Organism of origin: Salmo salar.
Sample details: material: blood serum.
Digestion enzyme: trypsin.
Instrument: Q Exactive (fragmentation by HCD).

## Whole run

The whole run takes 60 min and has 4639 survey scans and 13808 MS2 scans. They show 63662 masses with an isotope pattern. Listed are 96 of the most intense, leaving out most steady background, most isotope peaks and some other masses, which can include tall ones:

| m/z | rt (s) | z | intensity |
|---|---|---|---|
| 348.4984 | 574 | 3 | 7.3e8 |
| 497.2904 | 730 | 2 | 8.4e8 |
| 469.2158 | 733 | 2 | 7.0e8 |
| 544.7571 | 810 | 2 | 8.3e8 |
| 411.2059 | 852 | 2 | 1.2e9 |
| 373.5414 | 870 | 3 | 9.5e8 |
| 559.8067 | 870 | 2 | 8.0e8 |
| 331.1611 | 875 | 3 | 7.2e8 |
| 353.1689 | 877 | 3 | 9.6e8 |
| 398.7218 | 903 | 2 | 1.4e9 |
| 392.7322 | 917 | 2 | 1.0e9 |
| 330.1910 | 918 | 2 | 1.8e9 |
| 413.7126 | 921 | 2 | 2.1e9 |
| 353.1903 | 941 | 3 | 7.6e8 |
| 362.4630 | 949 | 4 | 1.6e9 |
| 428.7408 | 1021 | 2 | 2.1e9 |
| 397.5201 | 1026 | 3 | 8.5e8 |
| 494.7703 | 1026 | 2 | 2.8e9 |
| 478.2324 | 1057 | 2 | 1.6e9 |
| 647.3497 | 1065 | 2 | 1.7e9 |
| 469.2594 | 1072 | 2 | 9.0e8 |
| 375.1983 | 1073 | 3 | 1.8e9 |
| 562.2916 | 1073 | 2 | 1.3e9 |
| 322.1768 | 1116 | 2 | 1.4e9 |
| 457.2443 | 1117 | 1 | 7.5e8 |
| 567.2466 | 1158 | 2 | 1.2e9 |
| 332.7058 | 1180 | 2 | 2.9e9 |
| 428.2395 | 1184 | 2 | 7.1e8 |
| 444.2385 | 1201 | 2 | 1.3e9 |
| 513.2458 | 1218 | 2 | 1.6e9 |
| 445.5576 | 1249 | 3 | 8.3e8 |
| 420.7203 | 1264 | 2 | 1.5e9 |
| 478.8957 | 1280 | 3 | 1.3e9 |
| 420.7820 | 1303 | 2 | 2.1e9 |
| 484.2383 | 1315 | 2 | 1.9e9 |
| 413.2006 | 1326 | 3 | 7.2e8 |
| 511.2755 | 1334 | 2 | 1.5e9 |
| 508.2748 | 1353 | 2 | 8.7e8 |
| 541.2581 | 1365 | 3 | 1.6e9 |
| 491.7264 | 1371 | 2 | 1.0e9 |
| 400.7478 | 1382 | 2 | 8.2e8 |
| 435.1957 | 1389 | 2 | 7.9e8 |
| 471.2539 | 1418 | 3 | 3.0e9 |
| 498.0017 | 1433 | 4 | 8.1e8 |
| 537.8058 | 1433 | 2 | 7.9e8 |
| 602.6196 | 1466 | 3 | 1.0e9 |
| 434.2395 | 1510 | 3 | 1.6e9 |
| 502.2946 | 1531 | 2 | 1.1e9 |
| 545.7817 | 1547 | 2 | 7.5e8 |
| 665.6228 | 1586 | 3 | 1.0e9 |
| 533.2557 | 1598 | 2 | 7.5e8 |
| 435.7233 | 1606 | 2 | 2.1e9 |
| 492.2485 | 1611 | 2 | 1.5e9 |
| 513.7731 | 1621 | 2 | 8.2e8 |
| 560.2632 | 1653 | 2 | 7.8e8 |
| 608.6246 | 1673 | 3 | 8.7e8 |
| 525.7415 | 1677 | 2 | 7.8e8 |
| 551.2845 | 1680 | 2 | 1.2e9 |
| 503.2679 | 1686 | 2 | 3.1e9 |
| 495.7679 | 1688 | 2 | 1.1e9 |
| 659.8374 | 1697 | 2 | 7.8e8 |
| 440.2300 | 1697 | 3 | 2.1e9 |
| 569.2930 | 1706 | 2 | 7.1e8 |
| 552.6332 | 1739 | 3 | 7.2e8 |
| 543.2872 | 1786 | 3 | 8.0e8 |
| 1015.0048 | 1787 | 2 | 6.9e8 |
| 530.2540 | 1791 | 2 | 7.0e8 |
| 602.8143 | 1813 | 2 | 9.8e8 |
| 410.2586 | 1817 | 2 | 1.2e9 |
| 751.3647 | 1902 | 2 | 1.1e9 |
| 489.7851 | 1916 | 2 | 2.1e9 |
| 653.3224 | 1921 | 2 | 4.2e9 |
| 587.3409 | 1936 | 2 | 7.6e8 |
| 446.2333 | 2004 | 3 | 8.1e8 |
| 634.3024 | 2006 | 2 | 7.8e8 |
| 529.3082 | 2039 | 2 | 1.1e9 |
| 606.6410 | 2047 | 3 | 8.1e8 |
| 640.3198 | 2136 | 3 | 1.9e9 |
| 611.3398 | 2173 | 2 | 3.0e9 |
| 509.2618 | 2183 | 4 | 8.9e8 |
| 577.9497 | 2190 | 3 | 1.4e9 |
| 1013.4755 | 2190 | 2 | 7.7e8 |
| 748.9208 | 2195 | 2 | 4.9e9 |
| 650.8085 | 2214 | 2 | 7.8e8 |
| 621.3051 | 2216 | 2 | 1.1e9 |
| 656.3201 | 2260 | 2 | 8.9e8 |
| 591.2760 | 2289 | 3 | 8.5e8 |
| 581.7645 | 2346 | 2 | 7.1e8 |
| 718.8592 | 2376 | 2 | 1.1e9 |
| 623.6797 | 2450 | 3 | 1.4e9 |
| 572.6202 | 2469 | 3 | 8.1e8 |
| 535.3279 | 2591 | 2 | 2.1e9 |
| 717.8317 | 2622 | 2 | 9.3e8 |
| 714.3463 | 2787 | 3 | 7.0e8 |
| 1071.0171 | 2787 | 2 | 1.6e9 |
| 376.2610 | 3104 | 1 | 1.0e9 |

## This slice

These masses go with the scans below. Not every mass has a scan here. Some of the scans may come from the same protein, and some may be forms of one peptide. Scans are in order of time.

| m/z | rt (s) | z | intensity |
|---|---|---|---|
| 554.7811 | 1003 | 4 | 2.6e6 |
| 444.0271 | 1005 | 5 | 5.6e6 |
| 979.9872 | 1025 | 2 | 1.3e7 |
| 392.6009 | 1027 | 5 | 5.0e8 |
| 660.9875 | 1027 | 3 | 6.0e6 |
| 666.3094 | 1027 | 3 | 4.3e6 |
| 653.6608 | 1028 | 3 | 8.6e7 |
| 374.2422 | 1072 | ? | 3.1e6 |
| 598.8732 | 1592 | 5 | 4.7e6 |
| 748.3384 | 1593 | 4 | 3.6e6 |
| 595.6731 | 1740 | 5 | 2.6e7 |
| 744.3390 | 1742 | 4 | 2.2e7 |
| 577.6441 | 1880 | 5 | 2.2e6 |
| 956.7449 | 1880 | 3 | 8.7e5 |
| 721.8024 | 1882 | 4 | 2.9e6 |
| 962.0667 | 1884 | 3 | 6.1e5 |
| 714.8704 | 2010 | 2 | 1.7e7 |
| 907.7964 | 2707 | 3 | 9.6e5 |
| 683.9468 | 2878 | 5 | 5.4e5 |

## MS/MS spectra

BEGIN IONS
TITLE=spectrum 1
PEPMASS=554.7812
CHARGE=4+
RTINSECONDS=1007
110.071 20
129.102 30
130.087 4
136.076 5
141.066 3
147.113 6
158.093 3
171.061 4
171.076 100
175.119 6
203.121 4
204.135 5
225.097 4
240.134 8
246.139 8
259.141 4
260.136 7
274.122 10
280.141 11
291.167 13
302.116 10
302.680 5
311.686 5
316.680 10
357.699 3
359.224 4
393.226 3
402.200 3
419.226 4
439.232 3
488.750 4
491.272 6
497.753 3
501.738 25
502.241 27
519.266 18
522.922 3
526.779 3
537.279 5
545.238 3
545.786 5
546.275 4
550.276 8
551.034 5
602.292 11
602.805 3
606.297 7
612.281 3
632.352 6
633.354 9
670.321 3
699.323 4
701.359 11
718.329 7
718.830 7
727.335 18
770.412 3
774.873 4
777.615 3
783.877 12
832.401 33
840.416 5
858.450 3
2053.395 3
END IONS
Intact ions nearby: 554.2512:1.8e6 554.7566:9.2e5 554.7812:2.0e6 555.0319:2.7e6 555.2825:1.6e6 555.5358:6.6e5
Best match: EKAAHLLGGETDHSHTLQSGK
ID confidence: 99%
From: Fetuin B (fetub, A0A1S3KK24)
Assignments:
y(1) 147.11
y(2) 204.14
y(3) 291.17
y(4) 419.23
y(6) 633.35
y(7) 770.41
y(9)++ 497.75
y(12)++ 670.32
y(14)++ 727.34
y(15)++ 783.88
y(15)+++ 522.92
y(16)++ 840.42
y(17)+++ 606.30
b(5) 537.28
y(1)-H2O 129.10
y(1)-NH3 130.09
y(4)-NH3 402.20
y(9)-H2O++ 488.75
y(14)-H2O++ 718.33
y(14)-NH3++ 718.83
y(15)-H2O++ 774.87
b(2)-H2O 240.13
b(5)-H2O 519.27
b(5)-H2O++ 260.14
b(6)-H2O 632.35
b(6)-H2O++ 316.68
b(11)-NH3++ 545.79
b(12)-H2O++ 602.81
p-H2O++++ 550.28
internal AAH 280.14
internal AAHL 393.23
internal SHTL 439.23
imm H 110.07

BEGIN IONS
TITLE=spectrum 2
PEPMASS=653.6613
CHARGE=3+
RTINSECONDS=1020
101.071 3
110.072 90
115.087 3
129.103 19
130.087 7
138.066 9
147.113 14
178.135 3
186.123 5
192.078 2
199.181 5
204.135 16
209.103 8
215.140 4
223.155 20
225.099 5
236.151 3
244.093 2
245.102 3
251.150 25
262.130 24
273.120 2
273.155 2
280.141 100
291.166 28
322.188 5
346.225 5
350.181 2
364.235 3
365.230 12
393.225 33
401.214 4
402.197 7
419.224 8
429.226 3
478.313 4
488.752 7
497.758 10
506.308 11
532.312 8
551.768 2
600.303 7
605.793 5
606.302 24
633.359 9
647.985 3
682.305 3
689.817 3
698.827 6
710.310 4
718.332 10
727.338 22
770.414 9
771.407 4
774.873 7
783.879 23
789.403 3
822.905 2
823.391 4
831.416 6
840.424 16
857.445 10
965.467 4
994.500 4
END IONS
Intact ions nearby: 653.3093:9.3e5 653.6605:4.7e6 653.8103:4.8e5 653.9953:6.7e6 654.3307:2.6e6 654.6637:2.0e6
Relative to scan 1, this peptide measures about 257.13 Da lighter. Shared peaks include that scan's y(4), y(6), y(7), y(9)++, y(14)++, y(15)++, y(16)++ and y(17)+++. Moved by the same mass: that scan's b(5) to 280.14 (b(3) here).
Best match: AAHLLGGETDHSHTLQSGK
ID confidence: 99%
From: Fetuin B (fetub, A0A1S3KK24)
Assignments:
y(1) 147.11
y(2) 204.14
y(3) 291.17
y(4) 419.22
y(5) 532.31
y(6) 633.36
y(7) 770.41
y(8) 857.45
y(8)++ 429.23
y(9) 994.50
y(9)++ 497.76
y(11)++ 605.79
y(13)++ 698.83
y(14)++ 727.34
y(15)++ 783.88
y(16)++ 840.42
y(17)+++ 606.30
b(3) 280.14
b(4) 393.23
b(5) 506.31
b(10) 965.47
b(11)++ 551.77
y(1)-H2O 129.10
y(1)-NH3 130.09
y(2)-H2O 186.12
y(3)-H2O 273.16
y(4)-H2O 401.21
y(4)-NH3 402.20
y(9)-H2O++ 488.75
y(13)-H2O++ 689.82
y(14)-H2O++ 718.33
y(15)-H2O++ 774.87
y(16)-H2O++ 831.42
b(3)-H2O 262.13
a(2) 115.09
a(4) 365.23
a(5) 478.31
p-NH3+++ 647.99
internal AH 209.10
internal TL 215.14
internal HL-CO 223.16
internal HS 225.10
internal GGE 244.09
internal HL 251.15
internal QSG 273.12
internal AHL 322.19
internal HLL 364.24
imm Q 101.07
imm H 110.07

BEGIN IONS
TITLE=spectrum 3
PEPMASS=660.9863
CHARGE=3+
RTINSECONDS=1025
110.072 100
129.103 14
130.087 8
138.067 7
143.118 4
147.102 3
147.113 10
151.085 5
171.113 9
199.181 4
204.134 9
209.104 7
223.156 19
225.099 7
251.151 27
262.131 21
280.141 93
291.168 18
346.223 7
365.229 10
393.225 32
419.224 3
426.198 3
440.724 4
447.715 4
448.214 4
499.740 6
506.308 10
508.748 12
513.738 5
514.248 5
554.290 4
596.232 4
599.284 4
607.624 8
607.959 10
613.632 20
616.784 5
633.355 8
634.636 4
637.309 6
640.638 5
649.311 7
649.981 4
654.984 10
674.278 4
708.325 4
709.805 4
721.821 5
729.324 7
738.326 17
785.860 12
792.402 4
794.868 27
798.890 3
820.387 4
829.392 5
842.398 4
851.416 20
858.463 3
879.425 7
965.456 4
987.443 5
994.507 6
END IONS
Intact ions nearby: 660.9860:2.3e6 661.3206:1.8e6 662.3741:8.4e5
Best match: unidentified

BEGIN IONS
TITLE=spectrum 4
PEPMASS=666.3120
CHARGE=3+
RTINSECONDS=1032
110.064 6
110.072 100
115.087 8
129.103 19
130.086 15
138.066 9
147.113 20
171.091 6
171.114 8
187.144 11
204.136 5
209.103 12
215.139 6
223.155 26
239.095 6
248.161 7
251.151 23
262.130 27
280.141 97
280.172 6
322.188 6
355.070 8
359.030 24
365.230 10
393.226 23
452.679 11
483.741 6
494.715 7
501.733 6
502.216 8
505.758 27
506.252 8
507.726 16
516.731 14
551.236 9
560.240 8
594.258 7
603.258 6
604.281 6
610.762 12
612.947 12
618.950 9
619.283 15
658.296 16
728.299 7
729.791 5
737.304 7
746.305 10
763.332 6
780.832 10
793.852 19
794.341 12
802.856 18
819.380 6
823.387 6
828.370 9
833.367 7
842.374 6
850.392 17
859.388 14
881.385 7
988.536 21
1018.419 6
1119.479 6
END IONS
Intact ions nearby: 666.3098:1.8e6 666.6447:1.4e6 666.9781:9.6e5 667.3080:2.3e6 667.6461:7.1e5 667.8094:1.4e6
Best match: AAHLLGGETDHSHTLQSGK, carrying a potassium ion in place of a proton (+37.956 Da) at an undetermined site
ID confidence: 40%
From: Fetuin B (fetub, A0A1S3KK24), if the peptide is right
Assignments:
y(1) 147.11
y(2) 204.14
y(14)++ 746.31
y(15)++ 802.86
y(16)++ 859.39
b(3) 280.14
b(4) 393.23
b(10)++ 502.22
y(1)-H2O 129.10
y(1)-NH3 130.09
y(14)-H2O++ 737.30
y(15)-H2O++ 793.85
y(15)-NH3++ 794.34
y(16)-H2O++ 850.39
b(3)-H2O 262.13
a(2) 115.09
a(4) 365.23
internal LG 171.11
internal TL-CO 187.14
internal AH 209.10
internal TL 215.14
internal HL-CO 223.16
internal HL 251.15
internal AHL 322.19
imm H 110.07

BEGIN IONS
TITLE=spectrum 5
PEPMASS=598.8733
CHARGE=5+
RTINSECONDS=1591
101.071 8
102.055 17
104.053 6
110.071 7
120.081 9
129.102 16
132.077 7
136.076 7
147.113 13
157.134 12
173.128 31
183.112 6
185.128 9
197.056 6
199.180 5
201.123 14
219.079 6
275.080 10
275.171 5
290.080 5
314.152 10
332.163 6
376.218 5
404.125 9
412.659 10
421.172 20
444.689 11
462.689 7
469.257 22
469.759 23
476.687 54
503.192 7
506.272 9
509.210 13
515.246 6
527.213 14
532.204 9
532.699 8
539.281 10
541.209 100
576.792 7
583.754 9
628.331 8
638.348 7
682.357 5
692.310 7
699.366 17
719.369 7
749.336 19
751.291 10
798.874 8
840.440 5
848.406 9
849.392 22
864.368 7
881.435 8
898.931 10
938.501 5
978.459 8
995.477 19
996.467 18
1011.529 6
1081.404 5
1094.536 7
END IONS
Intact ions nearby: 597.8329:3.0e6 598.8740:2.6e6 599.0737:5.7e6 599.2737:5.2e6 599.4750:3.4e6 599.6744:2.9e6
Best match: GSHSHGM[Oxidation]GGQEIVTVNC[Carbamidomethyl]EVFENENSKK
ID confidence: 99%
From: Fetuin B (fetub, A0A1S3KK24)
Assignments:
y(1) 147.11
y(6) 719.37
y(7) 848.41
y(8) 995.48
y(9) 1094.54
y(11)++ 692.31
y(12)++ 749.34
y(13)++ 798.87
y(14)++ 849.39
y(15)++ 898.93
y(26)+++ 978.46
b(9)++ 412.66
b(10)++ 476.69
b(11) 1081.40
b(11)++ 541.21
y(1)-H2O 129.10
b(11)-H2O++ 532.20
b(11)-NH3++ 532.70
internal VT-CO 173.13
internal VT-H2O 183.11
internal VT 201.12
internal NC[Carbamidomethyl] 275.08
internal C[Carbamidomethyl]E 290.08
internal NC[Carbamidomethyl]E 404.13
internal VNC[Carbamidomethyl]E 503.19
imm Q 101.07
imm E 102.06
imm M 104.05
imm H 110.07
imm F 120.08
Looks chimeric with: KEADAIAVDGGEVYTAGK, 3+, precursor 598.63. Ions: y(3) 275.17, y(4) 376.22, b(5) 515.25, y(5) 539.28, b(6) 628.33, y(6) 638.35, b(7) 699.37, y(9) 881.44, y(10) 996.47

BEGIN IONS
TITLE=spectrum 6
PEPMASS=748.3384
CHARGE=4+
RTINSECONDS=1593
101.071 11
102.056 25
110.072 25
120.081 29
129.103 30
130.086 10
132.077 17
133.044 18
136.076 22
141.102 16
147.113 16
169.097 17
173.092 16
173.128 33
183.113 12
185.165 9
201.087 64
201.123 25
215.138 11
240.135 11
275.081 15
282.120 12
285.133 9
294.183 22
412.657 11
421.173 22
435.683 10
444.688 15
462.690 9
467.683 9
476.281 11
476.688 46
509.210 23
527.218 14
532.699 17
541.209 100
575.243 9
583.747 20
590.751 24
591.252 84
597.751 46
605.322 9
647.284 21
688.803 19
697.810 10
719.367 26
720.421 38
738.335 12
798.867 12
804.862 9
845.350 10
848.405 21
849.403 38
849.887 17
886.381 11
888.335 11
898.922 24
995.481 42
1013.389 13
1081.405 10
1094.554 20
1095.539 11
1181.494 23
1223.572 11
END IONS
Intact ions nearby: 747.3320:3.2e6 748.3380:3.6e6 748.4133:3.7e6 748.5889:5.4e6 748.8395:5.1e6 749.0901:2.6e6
The same neutral mass as scan 5, at another charge and at about the same time. Recurring here: scan 5's y(1), y(6), y(7), y(8), y(9), y(13)++, y(14)++ and y(15)++.
Best match: GSHSHGM[Oxidation]GGQEIVTVNC[Carbamidomethyl]EVFENENSKK
ID confidence: 99%
From: Fetuin B (fetub, A0A1S3KK24)
Assignments:
y(1) 147.11
y(4) 476.28
y(5) 605.32
y(6) 719.37
y(7) 848.41
y(8) 995.48
y(9) 1094.55
y(10) 1223.57
y(13)++ 798.87
y(14)++ 849.40
y(15)++ 898.92
b(3) 282.12
b(9)++ 412.66
b(10)++ 476.69
b(11) 1081.41
b(11)++ 541.21
b(12)++ 597.75
b(13)++ 647.28
b(14)++ 697.81
y(1)-H2O 129.10
y(1)-NH3 130.09
b(10)-H2O++ 467.68
b(11)-NH3++ 532.70
b(14)-H2O++ 688.80
b(15)-H2O++ 738.34
internal VT-CO 173.13
internal VT-H2O 183.11
internal VT 201.12
internal NC[Carbamidomethyl] 275.08
imm Q 101.07
imm E 102.06
imm H 110.07
imm F 120.08
imm C(cam) 133.04

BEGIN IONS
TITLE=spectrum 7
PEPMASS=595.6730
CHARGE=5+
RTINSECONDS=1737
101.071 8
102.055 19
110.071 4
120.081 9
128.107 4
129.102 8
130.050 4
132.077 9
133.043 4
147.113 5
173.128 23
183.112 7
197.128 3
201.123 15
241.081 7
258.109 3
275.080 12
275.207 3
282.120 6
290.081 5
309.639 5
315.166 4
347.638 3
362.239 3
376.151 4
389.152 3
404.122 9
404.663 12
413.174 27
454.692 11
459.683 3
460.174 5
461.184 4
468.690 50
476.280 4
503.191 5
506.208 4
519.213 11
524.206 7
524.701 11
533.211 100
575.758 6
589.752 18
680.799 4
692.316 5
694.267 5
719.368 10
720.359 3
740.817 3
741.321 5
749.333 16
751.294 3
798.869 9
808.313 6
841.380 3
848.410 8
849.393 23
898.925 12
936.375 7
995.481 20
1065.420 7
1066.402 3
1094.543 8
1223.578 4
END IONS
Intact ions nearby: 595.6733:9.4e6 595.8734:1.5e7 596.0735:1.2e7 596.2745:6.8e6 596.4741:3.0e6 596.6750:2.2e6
Compared with scan 6, the neutral mass is about 16.00 Da lighter. Shared peaks include scan 6's y(6), y(7), y(8), y(9), y(10), y(13)++, y(14)++ and y(15)++. Shifted by that mass, divided by the ion's charge: that scan's b(9)++ to 404.66, b(10)++ to 468.69, b(11) to 1065.42, b(11)++ to 533.21, b(12)++ to 589.75.
Best match: GSHSHGMGGQEIVTVNC[Carbamidomethyl]EVFENENSKK
ID confidence: 99%
From: Fetuin B (fetub, A0A1S3KK24)
Assignments:
y(1) 147.11
y(2) 275.21
y(3) 362.24
y(4) 476.28
y(6) 719.37
y(7) 848.41
y(8) 995.48
y(9) 1094.54
y(10) 1223.58
y(11)++ 692.32
y(12)++ 749.33
y(13)++ 798.87
y(14)++ 849.39
y(15)++ 898.93
b(3) 282.12
b(5) 506.21
b(7) 694.27
b(7)++ 347.64
b(8) 751.29
b(8)++ 376.15
b(9) 808.31
b(9)++ 404.66
b(10) 936.38
b(10)++ 468.69
b(11) 1065.42
b(11)++ 533.21
b(12)++ 589.75
y(1)-H2O 129.10
y(12)-NH3++ 740.82
b(10)-H2O++ 459.68
b(10)-NH3++ 460.17
b(11)-H2O++ 524.21
b(11)-NH3++ 524.70
b(14)-H2O++ 680.80
internal VT-CO 173.13
internal VT-H2O 183.11
internal VT 201.12
internal QE 258.11
internal NC[Carbamidomethyl] 275.08
internal C[Carbamidomethyl]E 290.08
internal TVN 315.17
internal NC[Carbamidomethyl]E 404.12
internal VNC[Carbamidomethyl]E 503.19
imm Q 101.07
imm E 102.06
imm H 110.07
imm F 120.08
imm C(cam) 133.04
y(12)-NH3++ isotope 741.32

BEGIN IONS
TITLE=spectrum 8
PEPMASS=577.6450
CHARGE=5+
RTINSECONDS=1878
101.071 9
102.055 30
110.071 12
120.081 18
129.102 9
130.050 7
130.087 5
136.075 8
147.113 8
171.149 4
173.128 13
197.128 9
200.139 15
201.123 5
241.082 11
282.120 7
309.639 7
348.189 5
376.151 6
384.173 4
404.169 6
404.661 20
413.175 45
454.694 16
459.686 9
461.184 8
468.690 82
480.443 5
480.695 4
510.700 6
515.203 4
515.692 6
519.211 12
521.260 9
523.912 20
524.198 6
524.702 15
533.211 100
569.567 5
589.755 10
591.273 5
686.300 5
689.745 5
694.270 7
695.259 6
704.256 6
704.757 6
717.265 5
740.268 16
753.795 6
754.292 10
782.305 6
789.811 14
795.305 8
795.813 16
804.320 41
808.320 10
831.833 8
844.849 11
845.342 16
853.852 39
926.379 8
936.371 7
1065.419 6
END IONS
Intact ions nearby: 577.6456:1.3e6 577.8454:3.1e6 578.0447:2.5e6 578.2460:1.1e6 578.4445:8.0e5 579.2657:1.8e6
Compared with scan 7, the neutral mass is about 90.14 Da lighter. Recurring here: that scan's b(9), b(9)++, b(10), b(10)++, b(11), b(11)++, b(12)++ and y(1). Shifted by that mass, divided by the ion's charge: that scan's y(12)++ to 704.26 (y(11)++ here), y(13)++ to 753.80 (y(12)++ here), y(14)++ to 804.32 (y(13)++ here), y(15)++ to 853.85 (y(14)++ here).
Best match: GSHSHGMGGQEIVTVNC[Carbamidomethyl]EVFENENSK with a calcium ion in place of two protons (+37.947 Da); the site is not settled
ID confidence: 90%
From: Fetuin B (fetub, A0A1S3KK24)
Assignments:
y(1) 147.11
y(3) 348.19
y(5) 591.27
y(11)++ 704.26
y(12)++ 753.80
y(13)++ 804.32
y(14)++ 853.85
b(3) 282.12
b(7) 694.27
b(8)++ 376.15
b(9) 808.32
b(9)++ 404.66
b(10) 936.37
b(10)++ 468.69
b(11) 1065.42
b(11)++ 533.21
b(12)++ 589.76
y(1)-H2O 129.10
y(1)-NH3 130.09
y(11)-H2O++ 695.26
y(13)-NH3++ 795.81
y(14)-H2O++ 844.85
y(14)-NH3++ 845.34
b(10)-H2O++ 459.69
b(11)-NH3++ 524.70
internal VT-CO 173.13
internal VT 201.12
imm Q 101.07
imm E 102.06
imm H 110.07
imm F 120.08
y(11)++ isotope 704.76
y(12)++ isotope 754.29

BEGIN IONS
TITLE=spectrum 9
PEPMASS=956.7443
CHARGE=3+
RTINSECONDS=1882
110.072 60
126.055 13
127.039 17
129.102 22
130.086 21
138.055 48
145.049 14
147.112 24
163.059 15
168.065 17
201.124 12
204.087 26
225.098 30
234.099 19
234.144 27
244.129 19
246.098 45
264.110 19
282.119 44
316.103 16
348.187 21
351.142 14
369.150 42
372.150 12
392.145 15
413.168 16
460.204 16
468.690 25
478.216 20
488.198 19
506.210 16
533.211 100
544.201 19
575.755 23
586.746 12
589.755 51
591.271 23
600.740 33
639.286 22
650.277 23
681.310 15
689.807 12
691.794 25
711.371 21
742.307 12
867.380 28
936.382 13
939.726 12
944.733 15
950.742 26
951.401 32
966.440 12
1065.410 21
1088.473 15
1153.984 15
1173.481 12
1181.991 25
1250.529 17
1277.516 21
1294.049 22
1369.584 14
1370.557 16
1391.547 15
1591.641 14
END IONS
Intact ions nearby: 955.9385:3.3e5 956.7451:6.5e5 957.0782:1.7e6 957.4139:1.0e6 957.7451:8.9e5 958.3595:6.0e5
Relative to scan 8, this peptide measures about 15.98 Da lighter. The peaks in common include scan 8's b(10), b(10)++, b(11), b(11)++, b(12)++, y(1), y(3) and y(5).
Best match: GSHSHGMGGQEIVTVNC[Carbamidomethyl]EVFENENSK and a sodium ion in place of a proton (+21.982 Da), position not fixed by the fragments
ID confidence: 90%
From: Fetuin B (fetub, A0A1S3KK24)
Assignments:
y(1) 147.11
y(2) 234.14
y(3) 348.19
y(5) 591.27
y(7) 867.38
y(8) 966.44
y(10) 1277.52
y(11) 1391.55
y(13) 1591.64
y(22)++ 1250.53
y(23)++ 1294.05
b(3) 282.12
b(4) 369.15
b(5) 506.21
b(10) 936.38
b(10)++ 468.69
b(11) 1065.41
b(11)++ 533.21
b(12)++ 589.76
b(13)++ 639.29
b(14)++ 689.81
y(1)-H2O 129.10
y(1)-NH3 130.09
y(4)-NH3 460.20
b(3)-H2O 264.11
b(4)-H2O 351.14
b(5)-H2O 488.20
a(5) 478.22
p-H2O+++ 950.74
internal VT 201.12
internal SH 225.10
internal GGQE 372.15
imm H 110.07

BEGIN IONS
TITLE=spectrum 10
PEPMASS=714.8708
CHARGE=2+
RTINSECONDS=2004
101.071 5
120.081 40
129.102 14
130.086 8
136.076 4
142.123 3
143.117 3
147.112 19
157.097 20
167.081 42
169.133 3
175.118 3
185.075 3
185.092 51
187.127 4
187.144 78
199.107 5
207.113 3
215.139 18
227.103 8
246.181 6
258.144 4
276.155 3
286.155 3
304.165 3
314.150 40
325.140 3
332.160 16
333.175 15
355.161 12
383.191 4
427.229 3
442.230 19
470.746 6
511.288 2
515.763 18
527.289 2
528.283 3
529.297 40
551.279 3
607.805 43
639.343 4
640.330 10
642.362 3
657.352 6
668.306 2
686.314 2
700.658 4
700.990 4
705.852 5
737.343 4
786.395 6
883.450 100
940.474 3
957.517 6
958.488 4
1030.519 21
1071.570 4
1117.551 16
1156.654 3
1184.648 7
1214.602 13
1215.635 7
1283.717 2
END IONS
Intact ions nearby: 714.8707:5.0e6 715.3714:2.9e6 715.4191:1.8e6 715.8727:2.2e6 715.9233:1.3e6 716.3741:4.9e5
Best match: TLPSFPEQPVGEK
ID confidence: 99%
From: Fetuin B (fetub, A0A1S3KK24)
Assignments:
y(1) 147.11
y(2) 276.16
y(3) 333.18
y(5) 529.30
y(6) 657.35
y(7) 786.40
y(8) 883.45
y(8)++ 442.23
y(9) 1030.52
y(9)++ 515.76
y(10) 1117.55
y(11) 1214.60
y(11)++ 607.81
b(2) 215.14
y(1)-H2O 129.10
y(1)-NH3 130.09
y(2)-H2O 258.14
y(5)-H2O 511.29
y(6)-H2O 639.34
y(6)-NH3 640.33
b(5)-H2O 528.28
a(2) 187.14
internal VG 157.10
internal PS-H2O 167.08
internal PS 185.09
internal PE-CO 199.11
internal PE 227.10
internal PSF-H2O 314.15
internal PSF 332.16
internal PEQ 355.16
internal PVGE 383.19
internal PEQPV 551.28
internal PSFPEQ 686.31
imm Q 101.07
imm F 120.08

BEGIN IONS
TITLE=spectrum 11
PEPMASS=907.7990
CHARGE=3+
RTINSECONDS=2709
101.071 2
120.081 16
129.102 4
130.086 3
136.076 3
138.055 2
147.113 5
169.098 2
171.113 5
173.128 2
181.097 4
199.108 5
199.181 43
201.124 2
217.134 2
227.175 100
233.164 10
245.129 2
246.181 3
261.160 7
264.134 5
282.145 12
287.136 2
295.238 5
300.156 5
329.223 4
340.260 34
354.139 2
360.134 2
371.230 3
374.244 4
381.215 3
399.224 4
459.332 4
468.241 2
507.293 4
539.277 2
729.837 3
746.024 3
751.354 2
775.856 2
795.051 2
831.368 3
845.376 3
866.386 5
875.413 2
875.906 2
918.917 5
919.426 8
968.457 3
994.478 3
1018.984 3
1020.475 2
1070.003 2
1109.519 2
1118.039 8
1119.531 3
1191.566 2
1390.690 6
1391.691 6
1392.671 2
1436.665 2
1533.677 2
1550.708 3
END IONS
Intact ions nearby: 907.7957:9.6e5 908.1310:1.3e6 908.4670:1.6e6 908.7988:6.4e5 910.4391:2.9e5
Best match: ILLFPTTVSAQC[Carbamidomethyl]PAEVKDEDNFVK
ID confidence: 99%
From: Fetuin B (fetub, A0A1S3KK24)
Assignments:
y(1) 147.11
y(2) 246.18
y(4) 507.29
y(6) 751.35
y(7) 866.39
y(8) 994.48
y(12) 1390.69
y(13) 1550.71
y(13)++ 775.86
y(15)++ 875.41
y(16)++ 918.92
y(17)++ 968.46
y(18)++ 1018.98
y(20)++ 1118.04
y(21)++ 1191.57
b(2) 227.18
b(3) 340.26
y(1)-H2O 129.10
y(1)-NH3 130.09
y(13)-NH3 1533.68
y(14)-NH3++ 831.37
y(20)-NH3++ 1109.52
a(2) 199.18
internal PA 169.10
internal PT-CO 171.11
internal TV-CO 173.13
internal PT-H2O 181.10
internal PT 199.11
internal TV 201.12
internal FP-CO 217.13
internal LF-CO 233.16
internal FP 245.13
internal LF 261.16
internal PTT-H2O 282.15
internal SAQ 287.14
internal PTT 300.16
internal AQC[Carbamidomethyl] 360.13
internal LLF 374.24
internal PTTV 399.22
imm Q 101.07
imm F 120.08
y(15)++ isotope 875.91
y(16)++ isotope 919.43
y(12) isotope 1391.69

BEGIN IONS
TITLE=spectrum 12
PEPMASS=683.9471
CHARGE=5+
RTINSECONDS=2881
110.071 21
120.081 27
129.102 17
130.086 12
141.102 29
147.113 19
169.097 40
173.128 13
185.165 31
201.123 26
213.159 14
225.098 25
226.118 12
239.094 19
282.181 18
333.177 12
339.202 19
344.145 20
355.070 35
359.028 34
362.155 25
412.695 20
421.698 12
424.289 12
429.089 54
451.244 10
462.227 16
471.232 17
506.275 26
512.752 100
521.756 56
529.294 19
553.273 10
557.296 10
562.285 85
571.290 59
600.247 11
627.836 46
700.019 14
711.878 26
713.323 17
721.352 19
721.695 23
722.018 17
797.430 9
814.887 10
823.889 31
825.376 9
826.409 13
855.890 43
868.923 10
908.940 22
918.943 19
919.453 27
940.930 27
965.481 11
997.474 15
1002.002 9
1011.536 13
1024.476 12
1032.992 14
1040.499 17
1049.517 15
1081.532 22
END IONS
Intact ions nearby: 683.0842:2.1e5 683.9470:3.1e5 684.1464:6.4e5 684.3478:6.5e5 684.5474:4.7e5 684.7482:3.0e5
Best match: SHHPPQGTVTVLPALGLPM[Oxidation]TLPSFPEQPVGEK with a calcium ion in place of two protons (+37.947 Da); the site is not settled
ID confidence: 30%
From: Fetuin B (fetub, A0A1S3KK24), if the peptide is right
Assignments:
y(1) 147.11
y(3) 333.18
y(5) 529.29
y(15)++ 855.89
y(17)++ 940.93
y(18)++ 997.47
y(19)++ 1032.99
y(20)++ 1081.53
b(2) 225.10
b(3) 362.16
b(8)++ 421.70
b(9)++ 471.23
b(10)++ 521.76
b(11)++ 571.29
b(12)++ 627.84
b(13)+++ 451.24
b(14)++ 711.88
y(1)-H2O 129.10
y(1)-NH3 130.09
y(15)-CH4SO++ 823.89
y(17)-CH4SO++ 908.94
y(18)-CH4SO++ 965.48
b(3)-H2O 344.15
b(8)-H2O++ 412.70
b(9)-H2O++ 462.23
b(10)-H2O++ 512.75
b(11)-H2O++ 562.29
internal PA-CO 141.10
internal PA 169.10
internal TV-CO 173.13
internal VL-CO 185.17
internal TV 201.12
internal VL 213.16
internal PQ 226.12
internal LPA 282.18
internal PALG 339.20
imm H 110.07
imm F 120.08

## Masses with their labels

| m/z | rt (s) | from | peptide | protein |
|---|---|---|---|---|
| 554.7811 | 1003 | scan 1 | EKAAHLLGGETDHSHTLQSGK | fetub |
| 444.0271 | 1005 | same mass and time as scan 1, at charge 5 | EKAAHLLGGETDHSHTLQSGK | fetub |
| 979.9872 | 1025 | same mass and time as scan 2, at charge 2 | AAHLLGGETDHSHTLQSGK | fetub |
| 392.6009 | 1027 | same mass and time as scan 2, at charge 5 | AAHLLGGETDHSHTLQSGK | fetub |
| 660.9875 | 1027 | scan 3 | unlabelled | - |
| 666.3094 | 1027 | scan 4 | AAHLLGGETDHSHTLQSGK, carrying a potassium ion in place of a proton (+37.956 Da) at an undetermined site (only a guess) | fetub, if the peptide is right |
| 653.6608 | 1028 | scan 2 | AAHLLGGETDHSHTLQSGK | fetub |
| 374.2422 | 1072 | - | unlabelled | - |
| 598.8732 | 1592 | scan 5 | GSHSHGM[Oxidation]GGQEIVTVNC[Carbamidomethyl]EVFENENSKK | fetub |
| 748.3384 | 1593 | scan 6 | GSHSHGM[Oxidation]GGQEIVTVNC[Carbamidomethyl]EVFENENSKK | fetub |
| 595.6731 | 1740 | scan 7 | GSHSHGMGGQEIVTVNC[Carbamidomethyl]EVFENENSKK | fetub |
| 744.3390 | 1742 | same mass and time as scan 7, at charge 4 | GSHSHGMGGQEIVTVNC[Carbamidomethyl]EVFENENSKK | fetub |
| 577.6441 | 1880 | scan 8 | GSHSHGMGGQEIVTVNC[Carbamidomethyl]EVFENENSK with a calcium ion in place of two protons (+37.947 Da) (unlocalised) | fetub |
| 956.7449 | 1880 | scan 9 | GSHSHGMGGQEIVTVNC[Carbamidomethyl]EVFENENSK with a sodium ion in place of a proton (+21.982 Da) (unlocalised) | fetub |
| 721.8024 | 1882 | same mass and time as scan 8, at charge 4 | GSHSHGMGGQEIVTVNC[Carbamidomethyl]EVFENENSK with a calcium ion in place of two protons (+37.947 Da); the site is not settled | fetub |
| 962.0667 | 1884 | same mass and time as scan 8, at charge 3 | GSHSHGMGGQEIVTVNC[Carbamidomethyl]EVFENENSK with a calcium ion in place of two protons (+37.947 Da); the site is not settled | fetub |
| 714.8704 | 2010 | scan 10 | TLPSFPEQPVGEK | fetub |
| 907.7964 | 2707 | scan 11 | ILLFPTTVSAQC[Carbamidomethyl]PAEVKDEDNFVK | fetub |
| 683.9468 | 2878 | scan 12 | SHHPPQGTVTVLPALGLPM[Oxidation]TLPSFPEQPVGEK with a calcium ion in place of two protons (+37.947 Da) (unlocalised) (only a guess) | fetub, if the peptide is right |

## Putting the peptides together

- Scans 1, 2, 5, 6, 7, 8, 9, 10 and 11: 6 peptides of Fetuin B (fetub, A0A1S3KK24). These scans cover residues 236-283, 447-459 and 479-502 of its 515 residues. Scans 4 and 12 may belong here too.